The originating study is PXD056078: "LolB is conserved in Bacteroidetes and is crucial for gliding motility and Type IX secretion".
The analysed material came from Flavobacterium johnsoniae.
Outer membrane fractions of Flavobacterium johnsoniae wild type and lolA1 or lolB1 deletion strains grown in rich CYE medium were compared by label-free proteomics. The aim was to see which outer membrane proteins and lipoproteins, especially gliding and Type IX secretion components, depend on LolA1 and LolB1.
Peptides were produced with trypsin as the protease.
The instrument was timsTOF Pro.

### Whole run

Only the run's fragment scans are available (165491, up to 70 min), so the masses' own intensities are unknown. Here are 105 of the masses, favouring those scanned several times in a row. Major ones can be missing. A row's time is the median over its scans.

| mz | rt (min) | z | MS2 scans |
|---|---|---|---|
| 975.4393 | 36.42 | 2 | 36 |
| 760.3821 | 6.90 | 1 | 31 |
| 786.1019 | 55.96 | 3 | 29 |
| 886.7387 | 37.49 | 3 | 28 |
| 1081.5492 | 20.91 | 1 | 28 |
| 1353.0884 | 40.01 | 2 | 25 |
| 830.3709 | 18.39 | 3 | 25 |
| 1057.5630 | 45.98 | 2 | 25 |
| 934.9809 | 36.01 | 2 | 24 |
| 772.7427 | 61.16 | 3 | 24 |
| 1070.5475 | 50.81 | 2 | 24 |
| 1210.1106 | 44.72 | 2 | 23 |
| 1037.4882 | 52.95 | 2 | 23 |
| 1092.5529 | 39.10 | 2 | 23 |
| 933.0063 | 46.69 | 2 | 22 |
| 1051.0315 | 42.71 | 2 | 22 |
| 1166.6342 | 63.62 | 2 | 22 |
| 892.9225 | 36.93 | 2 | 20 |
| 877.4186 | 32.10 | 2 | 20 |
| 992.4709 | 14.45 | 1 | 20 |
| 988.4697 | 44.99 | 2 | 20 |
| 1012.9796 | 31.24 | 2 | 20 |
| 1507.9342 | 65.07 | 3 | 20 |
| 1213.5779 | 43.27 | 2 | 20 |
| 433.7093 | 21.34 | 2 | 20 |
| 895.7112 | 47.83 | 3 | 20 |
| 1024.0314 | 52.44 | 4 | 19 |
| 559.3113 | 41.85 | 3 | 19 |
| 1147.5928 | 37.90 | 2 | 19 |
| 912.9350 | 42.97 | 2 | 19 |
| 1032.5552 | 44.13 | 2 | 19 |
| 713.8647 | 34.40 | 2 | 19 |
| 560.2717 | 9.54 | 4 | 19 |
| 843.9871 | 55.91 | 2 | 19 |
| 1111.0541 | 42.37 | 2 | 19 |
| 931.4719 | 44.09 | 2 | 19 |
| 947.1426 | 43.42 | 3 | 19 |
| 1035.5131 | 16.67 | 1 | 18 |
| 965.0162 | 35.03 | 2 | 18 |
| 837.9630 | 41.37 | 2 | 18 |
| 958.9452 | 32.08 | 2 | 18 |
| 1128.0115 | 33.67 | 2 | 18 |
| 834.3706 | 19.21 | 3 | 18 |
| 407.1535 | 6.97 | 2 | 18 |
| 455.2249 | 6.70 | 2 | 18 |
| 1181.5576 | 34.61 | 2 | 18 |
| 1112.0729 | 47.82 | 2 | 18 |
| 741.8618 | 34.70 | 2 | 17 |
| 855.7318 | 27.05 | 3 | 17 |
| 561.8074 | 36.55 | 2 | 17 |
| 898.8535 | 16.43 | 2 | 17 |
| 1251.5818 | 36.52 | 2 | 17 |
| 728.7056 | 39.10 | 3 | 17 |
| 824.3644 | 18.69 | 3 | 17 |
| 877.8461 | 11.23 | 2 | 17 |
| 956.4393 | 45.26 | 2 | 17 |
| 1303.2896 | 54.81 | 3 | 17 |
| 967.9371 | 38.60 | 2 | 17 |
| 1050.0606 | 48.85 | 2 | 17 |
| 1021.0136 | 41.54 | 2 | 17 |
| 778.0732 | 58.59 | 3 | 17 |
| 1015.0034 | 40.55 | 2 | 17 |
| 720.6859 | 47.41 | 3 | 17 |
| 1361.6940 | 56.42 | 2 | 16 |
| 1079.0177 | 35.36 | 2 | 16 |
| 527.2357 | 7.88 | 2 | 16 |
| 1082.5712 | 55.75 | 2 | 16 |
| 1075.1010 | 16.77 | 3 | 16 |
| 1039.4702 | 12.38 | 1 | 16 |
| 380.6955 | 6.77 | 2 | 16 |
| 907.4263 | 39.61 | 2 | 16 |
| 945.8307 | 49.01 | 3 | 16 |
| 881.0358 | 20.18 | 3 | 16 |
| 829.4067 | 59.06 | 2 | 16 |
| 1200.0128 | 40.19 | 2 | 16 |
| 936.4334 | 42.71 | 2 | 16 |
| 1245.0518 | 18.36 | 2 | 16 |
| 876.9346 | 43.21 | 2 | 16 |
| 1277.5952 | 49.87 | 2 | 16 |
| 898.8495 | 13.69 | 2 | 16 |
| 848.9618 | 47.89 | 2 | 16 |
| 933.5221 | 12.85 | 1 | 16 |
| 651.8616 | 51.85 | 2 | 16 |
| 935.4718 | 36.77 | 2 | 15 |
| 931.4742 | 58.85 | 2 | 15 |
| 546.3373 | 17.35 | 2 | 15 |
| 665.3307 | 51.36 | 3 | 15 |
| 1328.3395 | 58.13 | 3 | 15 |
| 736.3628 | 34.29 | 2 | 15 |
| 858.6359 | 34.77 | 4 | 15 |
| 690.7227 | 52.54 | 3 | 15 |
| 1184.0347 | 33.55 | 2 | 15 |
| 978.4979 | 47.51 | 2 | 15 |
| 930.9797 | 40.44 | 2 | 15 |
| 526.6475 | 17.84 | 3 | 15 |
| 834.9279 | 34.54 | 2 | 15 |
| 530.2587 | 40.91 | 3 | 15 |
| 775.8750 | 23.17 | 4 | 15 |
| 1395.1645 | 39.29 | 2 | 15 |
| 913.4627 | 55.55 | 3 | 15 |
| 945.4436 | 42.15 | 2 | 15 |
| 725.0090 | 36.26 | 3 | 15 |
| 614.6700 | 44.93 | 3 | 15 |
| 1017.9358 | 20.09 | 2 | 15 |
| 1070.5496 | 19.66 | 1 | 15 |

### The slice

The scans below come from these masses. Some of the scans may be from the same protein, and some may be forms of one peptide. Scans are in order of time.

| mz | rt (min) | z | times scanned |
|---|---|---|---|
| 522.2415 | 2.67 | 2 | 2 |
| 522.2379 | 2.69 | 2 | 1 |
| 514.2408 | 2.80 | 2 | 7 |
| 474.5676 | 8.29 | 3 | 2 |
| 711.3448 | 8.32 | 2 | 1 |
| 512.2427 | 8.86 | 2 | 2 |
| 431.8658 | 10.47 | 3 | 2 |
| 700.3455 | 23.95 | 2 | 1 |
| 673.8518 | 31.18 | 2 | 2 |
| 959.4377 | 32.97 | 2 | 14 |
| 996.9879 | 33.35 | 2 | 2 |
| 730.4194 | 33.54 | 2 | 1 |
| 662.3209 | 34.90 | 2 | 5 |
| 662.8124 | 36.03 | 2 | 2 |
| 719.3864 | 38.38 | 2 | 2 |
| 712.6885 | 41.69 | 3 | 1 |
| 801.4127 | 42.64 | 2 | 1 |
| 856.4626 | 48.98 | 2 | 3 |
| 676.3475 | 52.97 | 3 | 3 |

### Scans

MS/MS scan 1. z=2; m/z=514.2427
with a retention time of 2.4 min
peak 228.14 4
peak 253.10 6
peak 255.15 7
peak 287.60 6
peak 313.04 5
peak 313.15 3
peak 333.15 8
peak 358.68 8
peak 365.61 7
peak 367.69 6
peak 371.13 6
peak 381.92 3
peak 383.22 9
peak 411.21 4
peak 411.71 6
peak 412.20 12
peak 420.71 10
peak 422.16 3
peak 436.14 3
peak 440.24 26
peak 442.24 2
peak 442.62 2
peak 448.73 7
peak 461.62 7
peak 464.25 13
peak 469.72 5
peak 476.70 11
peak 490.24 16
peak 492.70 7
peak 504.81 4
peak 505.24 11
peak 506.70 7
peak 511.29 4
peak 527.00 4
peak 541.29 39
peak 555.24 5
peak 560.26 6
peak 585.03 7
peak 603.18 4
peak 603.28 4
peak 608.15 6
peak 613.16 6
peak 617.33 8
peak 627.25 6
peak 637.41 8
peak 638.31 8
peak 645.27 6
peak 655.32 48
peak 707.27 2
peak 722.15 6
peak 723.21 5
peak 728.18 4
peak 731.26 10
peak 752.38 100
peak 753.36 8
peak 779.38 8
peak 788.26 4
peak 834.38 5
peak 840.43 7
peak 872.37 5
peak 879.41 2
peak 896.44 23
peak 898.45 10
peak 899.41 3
Peak labels:
| m/z | ion |
|---|---|
| 383.22 | y3 +AHR |
| 440.24 | y4 +G |
| 541.29 | y5 +T |
| 655.32 | y6 +N |
| 752.38 | y7 +P |
| 896.44 | y9 +GS |
| 448.73 | y9++ |
| 645.27 | b7 |
| 638.31 | y6-NH3 |
| 367.69 | y7-H2O++ |
| 411.21 | y8-H2O++ |
| 879.41 | y9-NH3 |
| 627.25 | b7-H2O |
| 505.24 | precursor-H2O++ |
| 313.15 | internal PNT |
Best candidate: MGSPNTGAHR
Confidence: very high, 99%
Lower-ranked matches: none in contention
Protein: MFS transporter, FHS family, L-fucose permease (SAMN05444388_10234, A0A1M6XT79)

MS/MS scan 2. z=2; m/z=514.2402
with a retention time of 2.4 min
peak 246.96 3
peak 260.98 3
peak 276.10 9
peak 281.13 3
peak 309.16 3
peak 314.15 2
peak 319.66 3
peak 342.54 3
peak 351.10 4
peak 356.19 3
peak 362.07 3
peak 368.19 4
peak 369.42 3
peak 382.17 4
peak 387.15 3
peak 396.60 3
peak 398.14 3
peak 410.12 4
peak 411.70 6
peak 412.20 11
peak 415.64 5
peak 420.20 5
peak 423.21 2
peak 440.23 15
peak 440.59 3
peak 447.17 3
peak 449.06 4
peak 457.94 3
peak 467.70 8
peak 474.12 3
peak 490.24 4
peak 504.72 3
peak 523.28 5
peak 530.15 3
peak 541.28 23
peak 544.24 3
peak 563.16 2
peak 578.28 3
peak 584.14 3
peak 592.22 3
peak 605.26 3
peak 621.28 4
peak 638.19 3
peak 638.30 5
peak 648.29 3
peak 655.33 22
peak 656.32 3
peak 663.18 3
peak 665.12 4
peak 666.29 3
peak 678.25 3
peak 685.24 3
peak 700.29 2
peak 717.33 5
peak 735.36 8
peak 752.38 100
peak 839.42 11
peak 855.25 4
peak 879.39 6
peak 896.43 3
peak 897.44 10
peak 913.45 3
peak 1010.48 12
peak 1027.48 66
The same precursor as scan 1 and at about the same time. Shared peaks include that scan's y4, y5, y6, y7 and y9.
Peak labels:
| m/z | ion |
|---|---|
| 440.23 | y4 |
| 541.28 | y5 +T |
| 655.33 | y6 +N |
| 752.38 | y7 +P |
| 839.42 | y8 +S |
| 420.20 | y8++ |
| 896.43 | y9 +G |
| 276.10 | b3 +MGS |
| 423.21 | y4-NH3 |
| 523.28 | y5-H2O |
| 638.30 | y6-NH3 |
| 319.66 | y6-NH3++ |
| 735.36 | y7-NH3 |
| 411.70 | y8-NH3++ |
| 879.39 | y9-NH3 |
| 1027.48 | precursor |
Best candidate: MGSPNTGAHR
Confidence: very high, 99%
Lower-ranked matches: none in contention
Protein: MFS transporter, FHS family, L-fucose permease (SAMN05444388_10234, A0A1M6XT79)

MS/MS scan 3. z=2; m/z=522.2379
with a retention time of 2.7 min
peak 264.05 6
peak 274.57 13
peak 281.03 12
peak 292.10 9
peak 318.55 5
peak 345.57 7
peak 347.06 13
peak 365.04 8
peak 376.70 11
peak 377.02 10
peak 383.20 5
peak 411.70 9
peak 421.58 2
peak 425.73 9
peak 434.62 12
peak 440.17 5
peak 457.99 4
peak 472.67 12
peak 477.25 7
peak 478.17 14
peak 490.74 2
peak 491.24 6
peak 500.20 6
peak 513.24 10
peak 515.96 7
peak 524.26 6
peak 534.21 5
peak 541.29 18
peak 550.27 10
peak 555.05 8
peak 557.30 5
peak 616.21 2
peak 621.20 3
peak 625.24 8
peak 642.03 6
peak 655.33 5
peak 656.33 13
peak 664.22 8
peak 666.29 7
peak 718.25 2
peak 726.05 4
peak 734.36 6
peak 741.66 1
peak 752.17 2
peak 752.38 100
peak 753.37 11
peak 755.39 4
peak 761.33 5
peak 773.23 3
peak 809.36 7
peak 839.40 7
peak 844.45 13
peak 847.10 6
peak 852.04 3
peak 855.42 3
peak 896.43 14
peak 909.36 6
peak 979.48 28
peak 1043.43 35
Compared with scan 1, this peptide measures about 15.99 Da heavier. Recurring here: scan 1's y5, y6, y7 and y9.
Peak labels:
| m/z | ion |
|---|---|
| 541.29 | y5 |
| 655.33 | y6 +N |
| 752.38 | y7 +P |
| 376.70 | y7++ |
| 839.40 | y8 +S |
| 896.43 | y9 +G |
| 292.10 | b3 +M[+15.9949]GS |
| 524.26 | y5-NH3 |
| 734.36 | y7-H2O |
| 411.70 | y8-NH3++ |
| 513.24 | precursor-H2O++ |
Best candidate: M[+15.9949]GSPNTGAHR
Confidence: very high, 99%
Lower-ranked matches: none in contention
Protein: MFS transporter, FHS family, L-fucose permease (SAMN05444388_10234, A0A1M6XT79)

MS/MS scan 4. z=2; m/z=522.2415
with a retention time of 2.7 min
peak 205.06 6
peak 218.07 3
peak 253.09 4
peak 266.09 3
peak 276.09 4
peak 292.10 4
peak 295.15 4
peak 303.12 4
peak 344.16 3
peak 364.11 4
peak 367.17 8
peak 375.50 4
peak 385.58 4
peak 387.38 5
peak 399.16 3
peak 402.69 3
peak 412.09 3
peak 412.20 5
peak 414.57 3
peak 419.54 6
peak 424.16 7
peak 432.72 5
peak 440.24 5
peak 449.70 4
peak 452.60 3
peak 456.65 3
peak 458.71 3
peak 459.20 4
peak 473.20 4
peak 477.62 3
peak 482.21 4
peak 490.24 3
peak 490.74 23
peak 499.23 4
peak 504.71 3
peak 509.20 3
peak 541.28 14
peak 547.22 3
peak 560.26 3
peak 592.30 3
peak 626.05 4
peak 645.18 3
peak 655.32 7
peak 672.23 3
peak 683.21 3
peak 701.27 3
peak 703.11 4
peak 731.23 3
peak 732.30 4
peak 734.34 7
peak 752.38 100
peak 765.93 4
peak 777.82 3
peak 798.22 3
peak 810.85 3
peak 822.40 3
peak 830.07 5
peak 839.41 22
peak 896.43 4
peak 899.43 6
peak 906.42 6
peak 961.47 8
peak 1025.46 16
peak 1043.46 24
The same precursor as scan 3 and at about the same time. Recurring here: that scan's b3, y5, y6, y7, y8 and y9.
Peak labels:
| m/z | ion |
|---|---|
| 440.24 | y4 |
| 541.28 | y5 +T |
| 655.32 | y6 +N |
| 752.38 | y7 +P |
| 839.41 | y8 +S |
| 896.43 | y9 +G |
| 292.10 | b3 +M[+15.9949]GS |
| 732.30 | b8 |
| 295.15 | y2-NH3 |
| 822.40 | y8-NH3 |
| 490.24 | precursor-CH4SO++ |
| 344.16 | internal NTGA |
Best candidate: M[+15.9949]GSPNTGAHR
Confidence: very high, 99%
Lower-ranked matches: none in contention
Protein: MFS transporter, FHS family, L-fucose permease (SAMN05444388_10234, A0A1M6XT79)

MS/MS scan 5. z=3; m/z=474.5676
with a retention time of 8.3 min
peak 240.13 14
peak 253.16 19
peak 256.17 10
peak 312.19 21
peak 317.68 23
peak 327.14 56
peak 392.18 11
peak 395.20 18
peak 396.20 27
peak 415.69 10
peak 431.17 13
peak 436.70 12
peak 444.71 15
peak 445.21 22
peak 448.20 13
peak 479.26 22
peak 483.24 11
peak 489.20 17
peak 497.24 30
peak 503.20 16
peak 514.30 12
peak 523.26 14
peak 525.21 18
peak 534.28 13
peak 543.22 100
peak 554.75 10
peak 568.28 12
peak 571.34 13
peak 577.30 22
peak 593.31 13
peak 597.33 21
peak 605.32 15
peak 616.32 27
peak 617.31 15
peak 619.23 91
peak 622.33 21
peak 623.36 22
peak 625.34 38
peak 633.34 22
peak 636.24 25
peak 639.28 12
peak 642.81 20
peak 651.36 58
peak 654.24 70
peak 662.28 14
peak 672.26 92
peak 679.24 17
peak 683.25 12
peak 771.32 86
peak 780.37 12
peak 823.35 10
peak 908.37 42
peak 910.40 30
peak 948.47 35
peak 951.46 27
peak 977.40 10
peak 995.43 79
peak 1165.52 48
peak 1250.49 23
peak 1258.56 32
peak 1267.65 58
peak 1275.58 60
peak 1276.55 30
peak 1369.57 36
Peak labels:
| m/z | ion |
|---|---|
| 327.14 | y4 |
| 543.22 | y6 +SE |
| 672.26 | y7 +E |
| 771.32 | y8 +V |
| 908.37 | y9 +H |
| 995.43 | y10 +S |
| 554.75 | y11++ +I |
| 1165.52 | y12 +G |
| 514.30 | b5 |
| 651.36 | b6 +H |
| 525.21 | y6-H2O |
| 654.24 | y7-H2O |
| 977.40 | y10-H2O |
| 489.20 | y10-H2O++ |
| 1275.58 | y13-H2O |
| 1276.55 | y13-NH3 |
| 240.13 | b2-NH3 |
| 633.34 | b6-H2O |
| 568.28 | b11-NH3++ |
| 623.36 | a6 |
| 395.20 | internal GISH |
Best candidate: KQGISHVESEGGGH
Confidence: very high, 99%
Lower-ranked matches: none in contention
Protein: MFS transporter, FHS family, L-fucose permease (SAMN05444388_10234, A0A1M6XT79)

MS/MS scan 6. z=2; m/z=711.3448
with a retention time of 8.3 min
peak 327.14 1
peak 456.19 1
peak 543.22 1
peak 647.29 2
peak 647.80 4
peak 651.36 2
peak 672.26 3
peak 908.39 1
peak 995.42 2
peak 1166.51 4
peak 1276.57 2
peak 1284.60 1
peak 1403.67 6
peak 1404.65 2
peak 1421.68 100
Same neutral mass as scan 5, in a different charge state and at about the same time. The peaks in common include that scan's b6, y4, y6, y7, y9 and y10.
Peak labels:
| m/z | ion |
|---|---|
| 327.14 | y4 |
| 456.19 | y5 +E |
| 543.22 | y6 +S |
| 672.26 | y7 +E |
| 908.39 | y9 +HV |
| 995.42 | y10 +S |
| 647.29 | y13++ +QGI |
| 651.36 | b6 |
| 1276.57 | y13-NH3 |
| 1421.68 | precursor |
Best candidate: KQGISHVESEGGGH
Confidence: high, 90%
Lower-ranked matches: none in contention
Protein: MFS transporter, FHS family, L-fucose permease (SAMN05444388_10234, A0A1M6XT79)

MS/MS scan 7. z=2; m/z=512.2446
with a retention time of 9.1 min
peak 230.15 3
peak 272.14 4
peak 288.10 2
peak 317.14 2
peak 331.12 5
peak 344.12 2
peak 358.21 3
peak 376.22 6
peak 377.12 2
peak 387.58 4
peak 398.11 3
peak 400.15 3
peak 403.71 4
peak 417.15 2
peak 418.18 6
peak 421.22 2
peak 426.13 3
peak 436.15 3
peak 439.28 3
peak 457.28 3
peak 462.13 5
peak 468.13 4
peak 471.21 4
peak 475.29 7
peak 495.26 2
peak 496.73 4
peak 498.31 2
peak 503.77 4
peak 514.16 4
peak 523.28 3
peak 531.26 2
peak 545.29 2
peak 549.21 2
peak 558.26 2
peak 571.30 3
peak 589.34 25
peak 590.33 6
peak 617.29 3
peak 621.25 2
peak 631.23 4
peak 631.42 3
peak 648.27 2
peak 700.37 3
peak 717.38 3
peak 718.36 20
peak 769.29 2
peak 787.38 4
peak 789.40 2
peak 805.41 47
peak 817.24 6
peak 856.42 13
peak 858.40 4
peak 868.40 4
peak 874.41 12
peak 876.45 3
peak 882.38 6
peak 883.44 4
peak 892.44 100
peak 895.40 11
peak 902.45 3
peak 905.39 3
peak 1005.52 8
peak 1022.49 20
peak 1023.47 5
Peak labels:
| m/z | ion |
|---|---|
| 376.22 | y3 +QTK |
| 475.29 | y4 +V |
| 589.34 | y5 +N |
| 718.36 | y6 +E |
| 805.41 | y7 +S |
| 892.44 | y8 +S |
| 549.21 | b5 |
| 648.27 | b6 +V |
| 230.15 | y2-H2O |
| 358.21 | y3-H2O |
| 457.28 | y4-H2O |
| 700.37 | y6-H2O |
| 787.38 | y7-H2O |
| 288.10 | b3-H2O |
| 417.15 | b4-H2O |
| 631.23 | b6-NH3 |
Best candidate: MSSENVQTK
Confidence: very high, 99%
Lower-ranked matches: none in contention
Protein: MFS transporter, FHS family, L-fucose permease (SAMN05444388_10234, A0A1M6XT79)

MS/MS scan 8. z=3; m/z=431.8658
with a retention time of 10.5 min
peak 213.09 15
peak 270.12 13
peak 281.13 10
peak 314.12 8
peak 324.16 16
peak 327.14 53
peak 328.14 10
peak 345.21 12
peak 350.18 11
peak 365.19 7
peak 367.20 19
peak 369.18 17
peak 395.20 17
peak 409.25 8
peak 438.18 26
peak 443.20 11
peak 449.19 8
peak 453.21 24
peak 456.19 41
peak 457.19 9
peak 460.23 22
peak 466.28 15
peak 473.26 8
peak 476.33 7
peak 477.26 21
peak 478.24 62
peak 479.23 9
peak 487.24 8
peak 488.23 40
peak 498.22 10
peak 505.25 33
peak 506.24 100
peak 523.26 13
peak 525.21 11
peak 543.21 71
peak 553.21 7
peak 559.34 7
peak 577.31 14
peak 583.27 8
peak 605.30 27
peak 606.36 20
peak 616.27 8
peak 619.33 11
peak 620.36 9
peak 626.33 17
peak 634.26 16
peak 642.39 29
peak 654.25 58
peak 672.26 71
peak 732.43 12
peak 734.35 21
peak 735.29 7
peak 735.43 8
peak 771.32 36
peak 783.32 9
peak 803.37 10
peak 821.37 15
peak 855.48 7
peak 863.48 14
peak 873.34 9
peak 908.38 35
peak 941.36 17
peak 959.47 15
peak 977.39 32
Against scan 6, the neutral mass is about 128.10 Da lighter. Recurring here: scan 6's y4, y6, y7 and y9. Shifted by that mass: that scan's b6 to 523.26 (b5 here).
Peak labels:
| m/z | ion |
|---|---|
| 270.12 | y3 +GGH |
| 327.14 | y4 +G |
| 543.21 | y6 +SE |
| 672.26 | y7 +E |
| 771.32 | y8 +V |
| 908.38 | y9 +H |
| 498.22 | y10++ +S |
| 583.27 | y12++ +GI |
| 523.26 | b5 |
| 438.18 | y5-H2O |
| 525.21 | y6-H2O |
| 654.25 | y7-H2O |
| 977.39 | y10-H2O |
| 369.18 | b4-NH3 |
| 505.25 | b5-H2O |
| 506.24 | b5-NH3 |
| 605.30 | b6-NH3 |
| 734.35 | b7-NH3 |
| 821.37 | b8-NH3 |
| 324.16 | internal SHV |
| 395.20 | internal GISH |
| 453.21 | internal SHVE |
Best candidate: QGISHVESEGGGH
Confidence: very high, 99%
Lower-ranked matches: none in contention
Protein: MFS transporter, FHS family, L-fucose permease (SAMN05444388_10234, A0A1M6XT79)

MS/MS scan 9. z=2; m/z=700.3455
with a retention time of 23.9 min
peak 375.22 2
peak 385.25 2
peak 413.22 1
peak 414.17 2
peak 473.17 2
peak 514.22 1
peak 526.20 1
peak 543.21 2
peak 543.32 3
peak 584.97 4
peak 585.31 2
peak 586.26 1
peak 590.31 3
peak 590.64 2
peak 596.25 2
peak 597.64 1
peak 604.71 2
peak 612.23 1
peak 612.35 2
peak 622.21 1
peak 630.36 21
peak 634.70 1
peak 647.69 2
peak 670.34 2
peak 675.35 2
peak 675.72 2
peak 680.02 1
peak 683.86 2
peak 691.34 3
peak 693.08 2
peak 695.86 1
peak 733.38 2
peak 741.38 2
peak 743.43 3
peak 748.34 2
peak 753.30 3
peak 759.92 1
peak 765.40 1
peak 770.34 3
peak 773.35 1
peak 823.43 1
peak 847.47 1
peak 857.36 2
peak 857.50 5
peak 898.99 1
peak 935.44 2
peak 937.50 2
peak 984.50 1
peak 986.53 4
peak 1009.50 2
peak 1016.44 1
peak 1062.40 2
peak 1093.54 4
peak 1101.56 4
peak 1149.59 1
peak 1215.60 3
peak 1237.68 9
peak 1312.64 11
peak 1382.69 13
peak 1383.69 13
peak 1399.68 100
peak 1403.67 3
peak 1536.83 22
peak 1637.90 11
Peak labels:
| m/z | ion |
|---|---|
| 385.25 | y3 +PLR |
| 543.32 | y5 +AS |
| 630.36 | y6 +S |
| 743.43 | y7 +I |
| 857.50 | y8 +N |
| 986.53 | y9 +E |
| 1101.56 | y10 +D |
| 1215.60 | y11 +N |
| 1312.64 | y12 +P |
| 414.17 | b4 |
| 543.21 | b5 +E |
| 770.34 | b7 +NI |
| 857.36 | b8 +S |
| 612.35 | y6-H2O |
| 753.30 | b7-NH3 |
| 691.34 | precursor-H2O++ |
| 1399.68 | precursor |
Best candidate: SPNDENISASPLR
Confidence: very high, 99%
Lower-ranked matches: none in contention
Protein: DUF4350 domain-containing protein (SAMN05444388_10632, A0A1M5PTY6)

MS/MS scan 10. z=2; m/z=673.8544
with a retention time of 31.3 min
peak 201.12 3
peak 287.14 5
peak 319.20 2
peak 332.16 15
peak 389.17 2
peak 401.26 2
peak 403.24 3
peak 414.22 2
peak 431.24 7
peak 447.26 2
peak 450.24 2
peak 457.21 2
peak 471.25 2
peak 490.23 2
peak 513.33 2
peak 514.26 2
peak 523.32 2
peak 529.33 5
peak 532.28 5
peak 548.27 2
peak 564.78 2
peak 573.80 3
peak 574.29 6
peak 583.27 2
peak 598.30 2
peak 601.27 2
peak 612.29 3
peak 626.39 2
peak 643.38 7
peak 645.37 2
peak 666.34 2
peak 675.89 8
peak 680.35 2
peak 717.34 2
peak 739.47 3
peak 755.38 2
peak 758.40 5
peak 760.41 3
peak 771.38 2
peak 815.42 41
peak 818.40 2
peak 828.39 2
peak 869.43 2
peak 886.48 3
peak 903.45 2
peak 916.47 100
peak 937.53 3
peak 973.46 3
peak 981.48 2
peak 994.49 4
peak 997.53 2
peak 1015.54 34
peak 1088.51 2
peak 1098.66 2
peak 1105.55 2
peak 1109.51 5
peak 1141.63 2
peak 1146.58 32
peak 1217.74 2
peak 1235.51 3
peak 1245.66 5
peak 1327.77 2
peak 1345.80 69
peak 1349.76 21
Peak labels:
| m/z | ion |
|---|---|
| 319.20 | y3 +TAK |
| 529.33 | y5 +PL |
| 643.38 | y6 +N |
| 758.40 | y7 +D |
| 815.42 | y8 +G |
| 916.47 | y9 +T |
| 1015.54 | y10 +V |
| 1146.58 | y11 +M |
| 573.80 | y11++ |
| 201.12 | b2 +TV |
| 332.16 | b3 +M |
| 431.24 | b4 +V |
| 532.28 | b5 +T |
| 997.53 | y10-H2O |
| 564.78 | y11-H2O++ |
Best candidate: TVMVTGDNPLTAK
Confidence: very high, 99%
Lower-ranked matches: none in contention
Protein: Potassium-transporting ATPase ATP-binding subunit (kdpB, A5FIF8)

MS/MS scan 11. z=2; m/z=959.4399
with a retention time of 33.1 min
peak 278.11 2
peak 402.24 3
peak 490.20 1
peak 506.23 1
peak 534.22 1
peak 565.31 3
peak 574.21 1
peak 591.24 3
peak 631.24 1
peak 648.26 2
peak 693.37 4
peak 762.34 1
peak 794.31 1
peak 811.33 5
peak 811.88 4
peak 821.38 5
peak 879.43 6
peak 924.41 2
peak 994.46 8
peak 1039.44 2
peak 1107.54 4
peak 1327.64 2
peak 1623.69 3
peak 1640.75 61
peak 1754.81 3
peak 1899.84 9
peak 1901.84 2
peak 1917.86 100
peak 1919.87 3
Peak labels: nothing assigned
Best candidate: unknown
A peptide near this m/z would explain some peaks: YNPDTGYLNGEQYNIR/2 at m/z 958.94, with b2 278.11, y3 402.24, b4 490.20, y4 565.31, b5 591.24, b6 648.26, y5 693.37, b7 811.33, y7 879.43, b8 924.41

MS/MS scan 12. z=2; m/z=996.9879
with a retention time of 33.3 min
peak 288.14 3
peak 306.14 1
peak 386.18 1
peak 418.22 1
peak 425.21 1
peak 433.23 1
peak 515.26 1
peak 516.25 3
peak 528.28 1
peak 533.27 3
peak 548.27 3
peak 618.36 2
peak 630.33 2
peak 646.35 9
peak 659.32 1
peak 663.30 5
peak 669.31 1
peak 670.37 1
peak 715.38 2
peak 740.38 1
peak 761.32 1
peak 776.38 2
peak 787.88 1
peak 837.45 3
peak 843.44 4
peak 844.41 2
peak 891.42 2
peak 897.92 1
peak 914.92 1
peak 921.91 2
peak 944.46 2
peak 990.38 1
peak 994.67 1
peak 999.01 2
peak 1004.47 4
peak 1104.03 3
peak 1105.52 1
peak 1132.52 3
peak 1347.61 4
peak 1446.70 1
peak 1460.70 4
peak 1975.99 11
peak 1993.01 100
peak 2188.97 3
Peak labels:
| m/z | ion |
|---|---|
| 433.23 | y4 |
| 548.27 | y5 +D |
| 663.30 | y6 +D |
| 776.38 | y7 +L |
| 1004.47 | y9 +NN |
| 1132.52 | y10 +Q |
| 1347.61 | y12 +SQ |
| 1460.70 | y13 +I |
| 787.88 | y14++ +N |
| 844.41 | y15++ +I |
| 306.14 | b3 +GTF |
| 533.27 | b5 +IN |
| 646.35 | b6 +I |
| 288.14 | b3-H2O |
| 515.26 | b5-H2O |
| 516.25 | b5-NH3 |
| 715.38 | b7-H2O |
| 843.44 | b8-H2O |
| 618.36 | a6 |
Best candidate: GTFINISQQNNLDDQSAK
Confidence: very high, 99%
Lower-ranked matches: none in contention
Protein: DUF4350 domain-containing protein (SAMN05444388_10632, A0A1M5PTY6)

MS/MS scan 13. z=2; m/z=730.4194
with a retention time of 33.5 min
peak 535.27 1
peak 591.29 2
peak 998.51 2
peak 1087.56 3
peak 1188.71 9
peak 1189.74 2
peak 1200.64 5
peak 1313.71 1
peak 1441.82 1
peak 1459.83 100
Peak labels:
| m/z | ion |
|---|---|
| 1188.71 | y11 |
| 591.29 | b5 |
| 1087.56 | b11 |
| 1200.64 | b12 +I |
| 1313.71 | b13 +L |
| 998.51 | b10-H2O |
| 535.27 | b11-H2O++ |
| 1459.83 | precursor |
Best candidate: GVDYRPIGASAILK
Confidence: high, 90%
Lower-ranked matches: none in contention
Protein: Potassium-transporting ATPase ATP-binding subunit (kdpB, A5FIF8)

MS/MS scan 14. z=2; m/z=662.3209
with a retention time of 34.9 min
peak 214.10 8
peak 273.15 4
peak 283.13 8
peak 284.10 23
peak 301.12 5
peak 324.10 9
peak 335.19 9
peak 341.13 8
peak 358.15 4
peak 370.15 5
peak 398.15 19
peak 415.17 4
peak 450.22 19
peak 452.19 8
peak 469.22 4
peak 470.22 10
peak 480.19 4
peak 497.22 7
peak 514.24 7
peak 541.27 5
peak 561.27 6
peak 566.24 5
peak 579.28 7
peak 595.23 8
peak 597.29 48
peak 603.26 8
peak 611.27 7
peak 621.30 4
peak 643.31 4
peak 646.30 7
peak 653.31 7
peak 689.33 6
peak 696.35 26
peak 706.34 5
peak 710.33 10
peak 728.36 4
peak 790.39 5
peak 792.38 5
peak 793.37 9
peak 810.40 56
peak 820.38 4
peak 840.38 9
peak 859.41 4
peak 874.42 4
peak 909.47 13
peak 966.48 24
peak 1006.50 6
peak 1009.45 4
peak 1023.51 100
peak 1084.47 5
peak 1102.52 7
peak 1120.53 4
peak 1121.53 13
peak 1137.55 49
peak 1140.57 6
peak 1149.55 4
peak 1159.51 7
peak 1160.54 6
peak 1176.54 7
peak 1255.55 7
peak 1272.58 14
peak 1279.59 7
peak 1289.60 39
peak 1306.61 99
Peak labels:
| m/z | ion |
|---|---|
| 335.19 | y3 +TSK |
| 450.22 | y4 +D |
| 597.29 | y5 +F |
| 696.35 | y6 +V |
| 810.40 | y7 +N |
| 909.47 | y8 +V |
| 966.48 | y9 +G |
| 1023.51 | y10 +G |
| 1137.55 | y11 +N |
| 301.12 | b2 +WN |
| 358.15 | b3 +G |
| 415.17 | b4 +G |
| 514.24 | b5 +V |
| 874.42 | b8 +NVF |
| 579.28 | y5-H2O |
| 792.38 | y7-H2O |
| 793.37 | y7-NH3 |
| 1006.50 | y10-NH3 |
| 1120.53 | y11-NH3 |
| 284.10 | b2-NH3 |
| 341.13 | b3-NH3 |
| 398.15 | b4-NH3 |
| 497.22 | b5-NH3 |
| 710.33 | b7-NH3 |
| 1159.51 | b11-H2O |
| 653.31 | precursor-H2O++ |
Best candidate: WNGGVNVFDTSK
Confidence: very high, 99%
Lower-ranked matches: none in contention
Protein: MFS transporter, FHS family, L-fucose permease (SAMN05444388_10234, A0A1M6XT79)

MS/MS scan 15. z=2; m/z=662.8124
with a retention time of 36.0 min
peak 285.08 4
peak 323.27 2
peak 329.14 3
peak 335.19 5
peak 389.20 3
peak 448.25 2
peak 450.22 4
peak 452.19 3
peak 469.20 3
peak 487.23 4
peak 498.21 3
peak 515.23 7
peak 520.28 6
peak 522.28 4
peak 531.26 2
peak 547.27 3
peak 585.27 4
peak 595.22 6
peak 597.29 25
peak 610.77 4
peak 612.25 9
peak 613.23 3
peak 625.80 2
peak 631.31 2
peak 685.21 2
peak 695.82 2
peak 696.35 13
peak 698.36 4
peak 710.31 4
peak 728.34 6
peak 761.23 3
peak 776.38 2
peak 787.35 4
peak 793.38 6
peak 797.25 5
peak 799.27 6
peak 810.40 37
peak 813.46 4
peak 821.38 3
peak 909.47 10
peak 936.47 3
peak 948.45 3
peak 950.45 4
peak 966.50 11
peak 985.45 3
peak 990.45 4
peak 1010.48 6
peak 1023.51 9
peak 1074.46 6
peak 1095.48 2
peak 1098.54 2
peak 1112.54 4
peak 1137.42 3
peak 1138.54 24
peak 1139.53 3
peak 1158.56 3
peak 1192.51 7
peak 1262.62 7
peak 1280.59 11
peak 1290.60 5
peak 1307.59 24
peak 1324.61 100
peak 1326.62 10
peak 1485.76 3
Compared with scan 14, the neutral mass is about 0.98 Da heavier. The peaks in common include that scan's y3, y4, y5, y6, y7, y8, y9 and y10. Moved by the same mass: scan 14's b5 to 515.23, y11 to 1138.54.
Peak labels:
| m/z | ion |
|---|---|
| 335.19 | y3 +TSK |
| 450.22 | y4 +D |
| 597.29 | y5 +F |
| 696.35 | y6 +V |
| 810.40 | y7 +N |
| 909.47 | y8 +V |
| 966.50 | y9 +G |
| 1023.51 | y10 +G |
| 1138.54 | y11 +N[+0.9840] |
| 515.23 | b5 |
| 728.34 | b7 +NV |
| 990.45 | b9 +FD |
| 793.38 | y7-NH3 |
| 285.08 | b2-NH3 |
| 612.25 | b6-NH3 |
| 1074.46 | b10-NH3 |
| 487.23 | a5 |
| 1324.61 | precursor |
Best candidate: WN[+0.9840]GGVNVFDTSK
Confidence: very high, 99%
Lower-ranked matches: none in contention
Protein: MFS transporter, FHS family, L-fucose permease (SAMN05444388_10234, A0A1M6XT79)

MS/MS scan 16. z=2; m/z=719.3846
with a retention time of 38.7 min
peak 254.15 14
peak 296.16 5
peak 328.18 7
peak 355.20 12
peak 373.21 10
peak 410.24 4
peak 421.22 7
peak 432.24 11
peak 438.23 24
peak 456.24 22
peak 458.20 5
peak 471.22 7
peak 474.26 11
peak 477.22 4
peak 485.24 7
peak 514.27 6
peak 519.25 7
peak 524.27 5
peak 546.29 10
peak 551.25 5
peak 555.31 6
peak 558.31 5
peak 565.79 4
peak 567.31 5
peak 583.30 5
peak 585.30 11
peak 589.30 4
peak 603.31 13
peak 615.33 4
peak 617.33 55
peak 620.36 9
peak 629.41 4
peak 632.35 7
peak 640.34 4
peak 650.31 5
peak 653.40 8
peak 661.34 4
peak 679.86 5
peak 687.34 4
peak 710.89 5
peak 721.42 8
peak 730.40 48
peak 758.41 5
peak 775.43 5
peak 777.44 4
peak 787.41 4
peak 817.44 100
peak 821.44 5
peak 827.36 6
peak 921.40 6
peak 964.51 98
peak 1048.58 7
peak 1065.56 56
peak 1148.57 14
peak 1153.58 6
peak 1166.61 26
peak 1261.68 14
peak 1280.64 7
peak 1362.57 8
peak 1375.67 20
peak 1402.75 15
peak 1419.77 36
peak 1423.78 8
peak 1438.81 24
Peak labels:
| m/z | ion |
|---|---|
| 432.24 | y4 |
| 546.29 | y5 +N |
| 617.33 | y6 +A |
| 817.44 | y8 +SI |
| 964.51 | y9 +F |
| 1065.56 | y10 +T |
| 1166.61 | y11 +T |
| 640.34 | y12++ +L |
| 373.21 | b4 |
| 474.26 | b5 +T |
| 821.44 | b8 +FSI |
| 524.27 | y10-H2O++ |
| 1261.68 | y12-H2O |
| 254.15 | b3-H2O |
| 355.20 | b4-H2O |
| 456.24 | b5-H2O |
| 603.31 | b6-H2O |
Best candidate: GTLTTFSIANDVAK
Confidence: very high, 99%
Lower-ranked matches: none in contention
Protein: Potassium-transporting ATPase ATP-binding subunit (kdpB, A5FIF8)

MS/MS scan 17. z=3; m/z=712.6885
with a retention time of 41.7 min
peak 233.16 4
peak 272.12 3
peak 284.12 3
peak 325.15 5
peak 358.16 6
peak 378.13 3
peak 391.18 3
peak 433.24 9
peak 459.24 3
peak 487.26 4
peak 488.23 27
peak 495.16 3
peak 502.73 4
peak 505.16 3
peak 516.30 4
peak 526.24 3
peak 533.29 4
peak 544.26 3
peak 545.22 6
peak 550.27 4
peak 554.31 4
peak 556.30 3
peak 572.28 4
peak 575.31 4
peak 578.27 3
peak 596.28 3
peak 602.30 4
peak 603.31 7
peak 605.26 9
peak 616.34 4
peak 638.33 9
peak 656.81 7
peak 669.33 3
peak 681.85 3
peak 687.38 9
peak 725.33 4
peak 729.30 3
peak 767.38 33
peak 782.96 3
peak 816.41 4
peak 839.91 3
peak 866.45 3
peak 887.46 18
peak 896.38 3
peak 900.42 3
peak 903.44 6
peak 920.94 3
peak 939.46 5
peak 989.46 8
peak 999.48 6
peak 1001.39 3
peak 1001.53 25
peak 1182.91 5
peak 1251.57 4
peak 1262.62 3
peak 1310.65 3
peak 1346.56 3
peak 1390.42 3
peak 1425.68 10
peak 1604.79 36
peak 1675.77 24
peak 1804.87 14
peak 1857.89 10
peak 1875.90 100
Peak labels:
| m/z | ion |
|---|---|
| 391.18 | y3 +EDK |
| 488.23 | y4 +P |
| 616.34 | y5 +K |
| 687.38 | y6 +A |
| 816.41 | y7 +E |
| 887.46 | y8 +A |
| 1262.62 | y11 +DFI |
| 767.38 | y14++ +GVD |
| 1604.79 | y15 +A |
| 1804.87 | y17 +EA |
| 602.30 | y17+++ |
| 1875.90 | y18 +A |
| 603.31 | b6 |
| 989.46 | b10 |
| 1857.89 | b18-NH3 |
| 233.16 | a2 |
Best candidate: FIAEAAGVDDFIAEAKPEDK
Confidence: very high, 99%
Lower-ranked matches: none in contention
Protein: Potassium-transporting ATPase ATP-binding subunit (kdpB, A5FIF8)

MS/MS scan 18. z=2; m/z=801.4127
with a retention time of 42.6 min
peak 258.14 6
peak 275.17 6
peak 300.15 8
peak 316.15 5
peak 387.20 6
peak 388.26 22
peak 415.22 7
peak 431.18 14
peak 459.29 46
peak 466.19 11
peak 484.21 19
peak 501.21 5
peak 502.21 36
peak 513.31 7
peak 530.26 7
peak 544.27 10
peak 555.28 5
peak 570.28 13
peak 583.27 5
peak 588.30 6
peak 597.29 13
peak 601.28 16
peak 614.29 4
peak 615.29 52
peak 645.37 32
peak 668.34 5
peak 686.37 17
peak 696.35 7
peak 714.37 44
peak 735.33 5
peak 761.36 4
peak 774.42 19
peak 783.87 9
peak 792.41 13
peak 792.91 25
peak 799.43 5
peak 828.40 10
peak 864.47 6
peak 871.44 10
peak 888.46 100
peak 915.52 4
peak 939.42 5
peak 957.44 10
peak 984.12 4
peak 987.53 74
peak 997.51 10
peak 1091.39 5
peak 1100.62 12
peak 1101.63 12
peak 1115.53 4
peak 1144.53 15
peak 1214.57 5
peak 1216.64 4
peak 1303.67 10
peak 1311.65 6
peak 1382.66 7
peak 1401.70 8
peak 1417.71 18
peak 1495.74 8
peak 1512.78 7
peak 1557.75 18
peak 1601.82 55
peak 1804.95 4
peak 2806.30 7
Peak labels:
| m/z | ion |
|---|---|
| 275.17 | y2 +QK |
| 388.26 | y3 +I |
| 459.29 | y4 +A |
| 645.37 | y5 +W |
| 774.42 | y6 +E |
| 888.46 | y7 +N |
| 987.53 | y8 +V |
| 1100.62 | y9 +L |
| 1417.71 | y12 +DSD |
| 300.15 | b3 +ALD |
| 502.21 | b5 +SD |
| 615.29 | b6 +L |
| 714.37 | b7 +V |
| 828.40 | b8 +N |
| 957.44 | b9 +E |
| 1214.57 | b11 +WA |
| 258.14 | y2-NH3 |
| 871.44 | y7-NH3 |
| 1512.78 | y13-H2O |
| 484.21 | b5-H2O |
| 597.29 | b6-H2O |
| 696.35 | b7-H2O |
| 686.37 | a7 |
| 792.41 | precursor-H2O++ |
| 792.91 | precursor-NH3++ |
| 1601.82 | precursor |
| 316.15 | internal LDS |
| 415.22 | internal SDLV |
| 431.18 | internal LDSD |
| 501.21 | internal NEWA |
| 1101.63 | y9 isotope |
Best candidate: ALDSDLVNEWAIQK
Confidence: very high, 99%
Lower-ranked matches: none in contention
Protein: Hypothetical lipoprotein (Fjoh_1394, A5FK45)

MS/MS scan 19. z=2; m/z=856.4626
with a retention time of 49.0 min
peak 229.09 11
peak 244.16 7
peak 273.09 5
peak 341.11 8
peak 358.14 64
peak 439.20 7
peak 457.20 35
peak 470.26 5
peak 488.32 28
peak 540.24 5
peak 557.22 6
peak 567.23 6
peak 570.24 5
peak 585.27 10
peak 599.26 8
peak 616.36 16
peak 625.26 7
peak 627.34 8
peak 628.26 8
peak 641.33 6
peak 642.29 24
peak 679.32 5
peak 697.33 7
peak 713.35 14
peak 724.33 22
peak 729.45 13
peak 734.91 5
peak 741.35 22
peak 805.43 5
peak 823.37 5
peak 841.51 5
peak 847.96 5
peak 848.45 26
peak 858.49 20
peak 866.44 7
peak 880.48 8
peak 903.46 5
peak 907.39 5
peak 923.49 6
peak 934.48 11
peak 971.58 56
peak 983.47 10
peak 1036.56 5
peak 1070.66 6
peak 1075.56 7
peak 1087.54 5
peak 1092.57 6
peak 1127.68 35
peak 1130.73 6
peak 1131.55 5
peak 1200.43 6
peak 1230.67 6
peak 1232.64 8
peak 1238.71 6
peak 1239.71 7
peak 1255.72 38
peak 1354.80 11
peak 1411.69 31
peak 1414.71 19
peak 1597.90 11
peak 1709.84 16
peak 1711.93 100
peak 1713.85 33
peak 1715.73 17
Peak labels:
| m/z | ion |
|---|---|
| 616.36 | y5 |
| 729.45 | y6 +L |
| 858.49 | y7 +E |
| 971.58 | y8 +I |
| 1070.66 | y9 +V |
| 1127.68 | y10 +G |
| 1255.72 | y11 +Q |
| 1354.80 | y12 +V |
| 1597.90 | y14 +NE |
| 229.09 | b2 +NN |
| 358.14 | b3 +E |
| 457.20 | b4 +V |
| 585.27 | b5 +Q |
| 642.29 | b6 +G |
| 741.35 | b7 +V |
| 983.47 | b9 +IE |
| 1238.71 | y11-NH3 |
| 341.11 | b3-NH3 |
| 439.20 | b4-H2O |
| 625.26 | b6-NH3 |
| 724.33 | b7-NH3 |
| 847.96 | precursor-NH3++ |
| 1711.93 | precursor |
| 470.26 | internal LQDI |
| 1239.71 | y11-NH3 isotope |
Best candidate: NNEVQGVIELQDIIK
Confidence: very high, 99%
Lower-ranked matches: none in contention
Protein: Potassium-transporting ATPase ATP-binding subunit (kdpB, A5FIF8)

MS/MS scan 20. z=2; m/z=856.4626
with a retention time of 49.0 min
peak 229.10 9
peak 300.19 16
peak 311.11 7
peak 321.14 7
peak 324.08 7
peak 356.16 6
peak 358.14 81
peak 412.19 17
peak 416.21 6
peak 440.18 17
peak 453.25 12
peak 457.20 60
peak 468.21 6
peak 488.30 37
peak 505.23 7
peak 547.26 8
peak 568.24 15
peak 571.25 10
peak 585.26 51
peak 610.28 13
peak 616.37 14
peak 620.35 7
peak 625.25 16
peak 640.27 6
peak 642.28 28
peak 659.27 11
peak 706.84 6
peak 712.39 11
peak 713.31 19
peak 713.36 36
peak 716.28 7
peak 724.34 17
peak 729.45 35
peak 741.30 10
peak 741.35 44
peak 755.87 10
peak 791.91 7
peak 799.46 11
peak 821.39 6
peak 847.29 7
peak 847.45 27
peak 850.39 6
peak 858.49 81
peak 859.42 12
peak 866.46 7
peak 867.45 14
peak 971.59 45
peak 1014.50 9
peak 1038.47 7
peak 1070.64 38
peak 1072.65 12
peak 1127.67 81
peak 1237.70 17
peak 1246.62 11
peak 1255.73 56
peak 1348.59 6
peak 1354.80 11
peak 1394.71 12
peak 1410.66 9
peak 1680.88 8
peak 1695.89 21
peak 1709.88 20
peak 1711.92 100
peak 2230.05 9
Same precursor as scan 19 and at about the same time. Shared peaks include scan 19's y5, y6, y7, y8, y9, y10, y11 and y12.
Peak labels:
| m/z | ion |
|---|---|
| 488.30 | y4 |
| 616.37 | y5 +Q |
| 729.45 | y6 +L |
| 858.49 | y7 +E |
| 971.59 | y8 +I |
| 1070.64 | y9 +V |
| 1127.67 | y10 +G |
| 1255.73 | y11 +Q |
| 1354.80 | y12 +V |
| 229.10 | b2 +NN |
| 358.14 | b3 +E |
| 457.20 | b4 +V |
| 585.26 | b5 +Q |
| 642.28 | b6 +G |
| 741.35 | b7 +V |
| 1237.70 | y11-H2O |
| 440.18 | b4-NH3 |
| 568.24 | b5-NH3 |
| 625.25 | b6-NH3 |
| 724.34 | b7-NH3 |
| 847.45 | precursor-H2O++ |
| 1711.92 | precursor |
Best candidate: NNEVQGVIELQDIIK
Confidence: very high, 99%
Lower-ranked matches: none in contention
Protein: Potassium-transporting ATPase ATP-binding subunit (kdpB, A5FIF8)

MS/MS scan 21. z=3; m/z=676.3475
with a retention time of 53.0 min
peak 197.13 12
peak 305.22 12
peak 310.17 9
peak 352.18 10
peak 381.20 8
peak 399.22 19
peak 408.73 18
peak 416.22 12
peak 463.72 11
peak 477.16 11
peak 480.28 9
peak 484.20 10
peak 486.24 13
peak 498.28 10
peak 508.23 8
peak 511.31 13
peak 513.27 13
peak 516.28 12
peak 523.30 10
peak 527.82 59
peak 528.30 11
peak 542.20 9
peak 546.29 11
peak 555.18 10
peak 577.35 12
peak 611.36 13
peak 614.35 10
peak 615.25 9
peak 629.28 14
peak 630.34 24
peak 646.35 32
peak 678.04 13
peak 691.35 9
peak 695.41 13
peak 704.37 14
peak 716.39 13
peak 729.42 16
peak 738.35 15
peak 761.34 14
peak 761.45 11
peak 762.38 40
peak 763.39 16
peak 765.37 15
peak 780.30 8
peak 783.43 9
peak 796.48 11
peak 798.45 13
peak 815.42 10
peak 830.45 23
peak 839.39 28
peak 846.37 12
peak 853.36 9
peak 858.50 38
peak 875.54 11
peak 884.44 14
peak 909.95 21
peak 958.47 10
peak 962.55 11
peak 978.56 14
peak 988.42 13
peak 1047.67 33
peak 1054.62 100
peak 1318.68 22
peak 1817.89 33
Peak labels: nothing assigned
Best candidate: unassigned

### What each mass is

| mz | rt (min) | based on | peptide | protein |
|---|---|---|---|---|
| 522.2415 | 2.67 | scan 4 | M[+15.9949]GSPNTGAHR | MFS transporter, FHS family, L-fucose permease (A0A1M6XT79) |
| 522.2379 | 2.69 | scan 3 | M[+15.9949]GSPNTGAHR | MFS transporter, FHS family, L-fucose permease (A0A1M6XT79) |
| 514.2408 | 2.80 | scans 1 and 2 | MGSPNTGAHR | MFS transporter, FHS family, L-fucose permease (A0A1M6XT79) |
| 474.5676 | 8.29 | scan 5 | KQGISHVESEGGGH | MFS transporter, FHS family, L-fucose permease (A0A1M6XT79) |
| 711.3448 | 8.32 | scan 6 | KQGISHVESEGGGH | MFS transporter, FHS family, L-fucose permease (A0A1M6XT79) |
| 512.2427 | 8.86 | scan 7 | MSSENVQTK | MFS transporter, FHS family, L-fucose permease (A0A1M6XT79) |
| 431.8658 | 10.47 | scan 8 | QGISHVESEGGGH | MFS transporter, FHS family, L-fucose permease (A0A1M6XT79) |
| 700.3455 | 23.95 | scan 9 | SPNDENISASPLR | DUF4350 domain-containing protein (A0A1M5PTY6) |
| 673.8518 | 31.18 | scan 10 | TVMVTGDNPLTAK | kdpB |
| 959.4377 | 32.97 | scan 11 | unknown | - |
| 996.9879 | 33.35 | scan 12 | GTFINISQQNNLDDQSAK | DUF4350 domain-containing protein (A0A1M5PTY6) |
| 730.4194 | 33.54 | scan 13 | GVDYRPIGASAILK | kdpB |
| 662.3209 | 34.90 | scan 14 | WNGGVNVFDTSK | MFS transporter, FHS family, L-fucose permease (A0A1M6XT79) |
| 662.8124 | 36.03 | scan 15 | WN[+0.9840]GGVNVFDTSK | MFS transporter, FHS family, L-fucose permease (A0A1M6XT79) |
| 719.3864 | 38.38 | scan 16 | GTLTTFSIANDVAK | kdpB |
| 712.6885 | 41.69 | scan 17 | FIAEAAGVDDFIAEAKPEDK | kdpB |
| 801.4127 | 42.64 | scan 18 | ALDSDLVNEWAIQK | Hypothetical lipoprotein (A5FK45) |
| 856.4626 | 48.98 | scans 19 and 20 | NNEVQGVIELQDIIK | kdpB |
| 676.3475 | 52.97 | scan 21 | unknown | - |

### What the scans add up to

- Scans 1, 2, 3, 4, 5, 6, 7, 8, 14 and 15: 5 peptides of MFS transporter, FHS family, L-fucose permease (SAMN05444388_10234, A0A1M6XT79). These scans cover residues 1-9, 136-145, 286-297 and 475-488 of its 488 residues.
- Scans 9 and 12: 2 peptides of DUF4350 domain-containing protein (SAMN05444388_10632, A0A1M5PTY6). These scans cover residues 91-108 and 249-261 of its 401 residues.
- Scans 10, 13, 16, 17, 19 and 20: 5 peptides of Potassium-transporting ATPase ATP-binding subunit (kdpB, A5FIF8). These scans cover residues 441-455, 472-504, 578-591 and 643-656 of its 685 residues.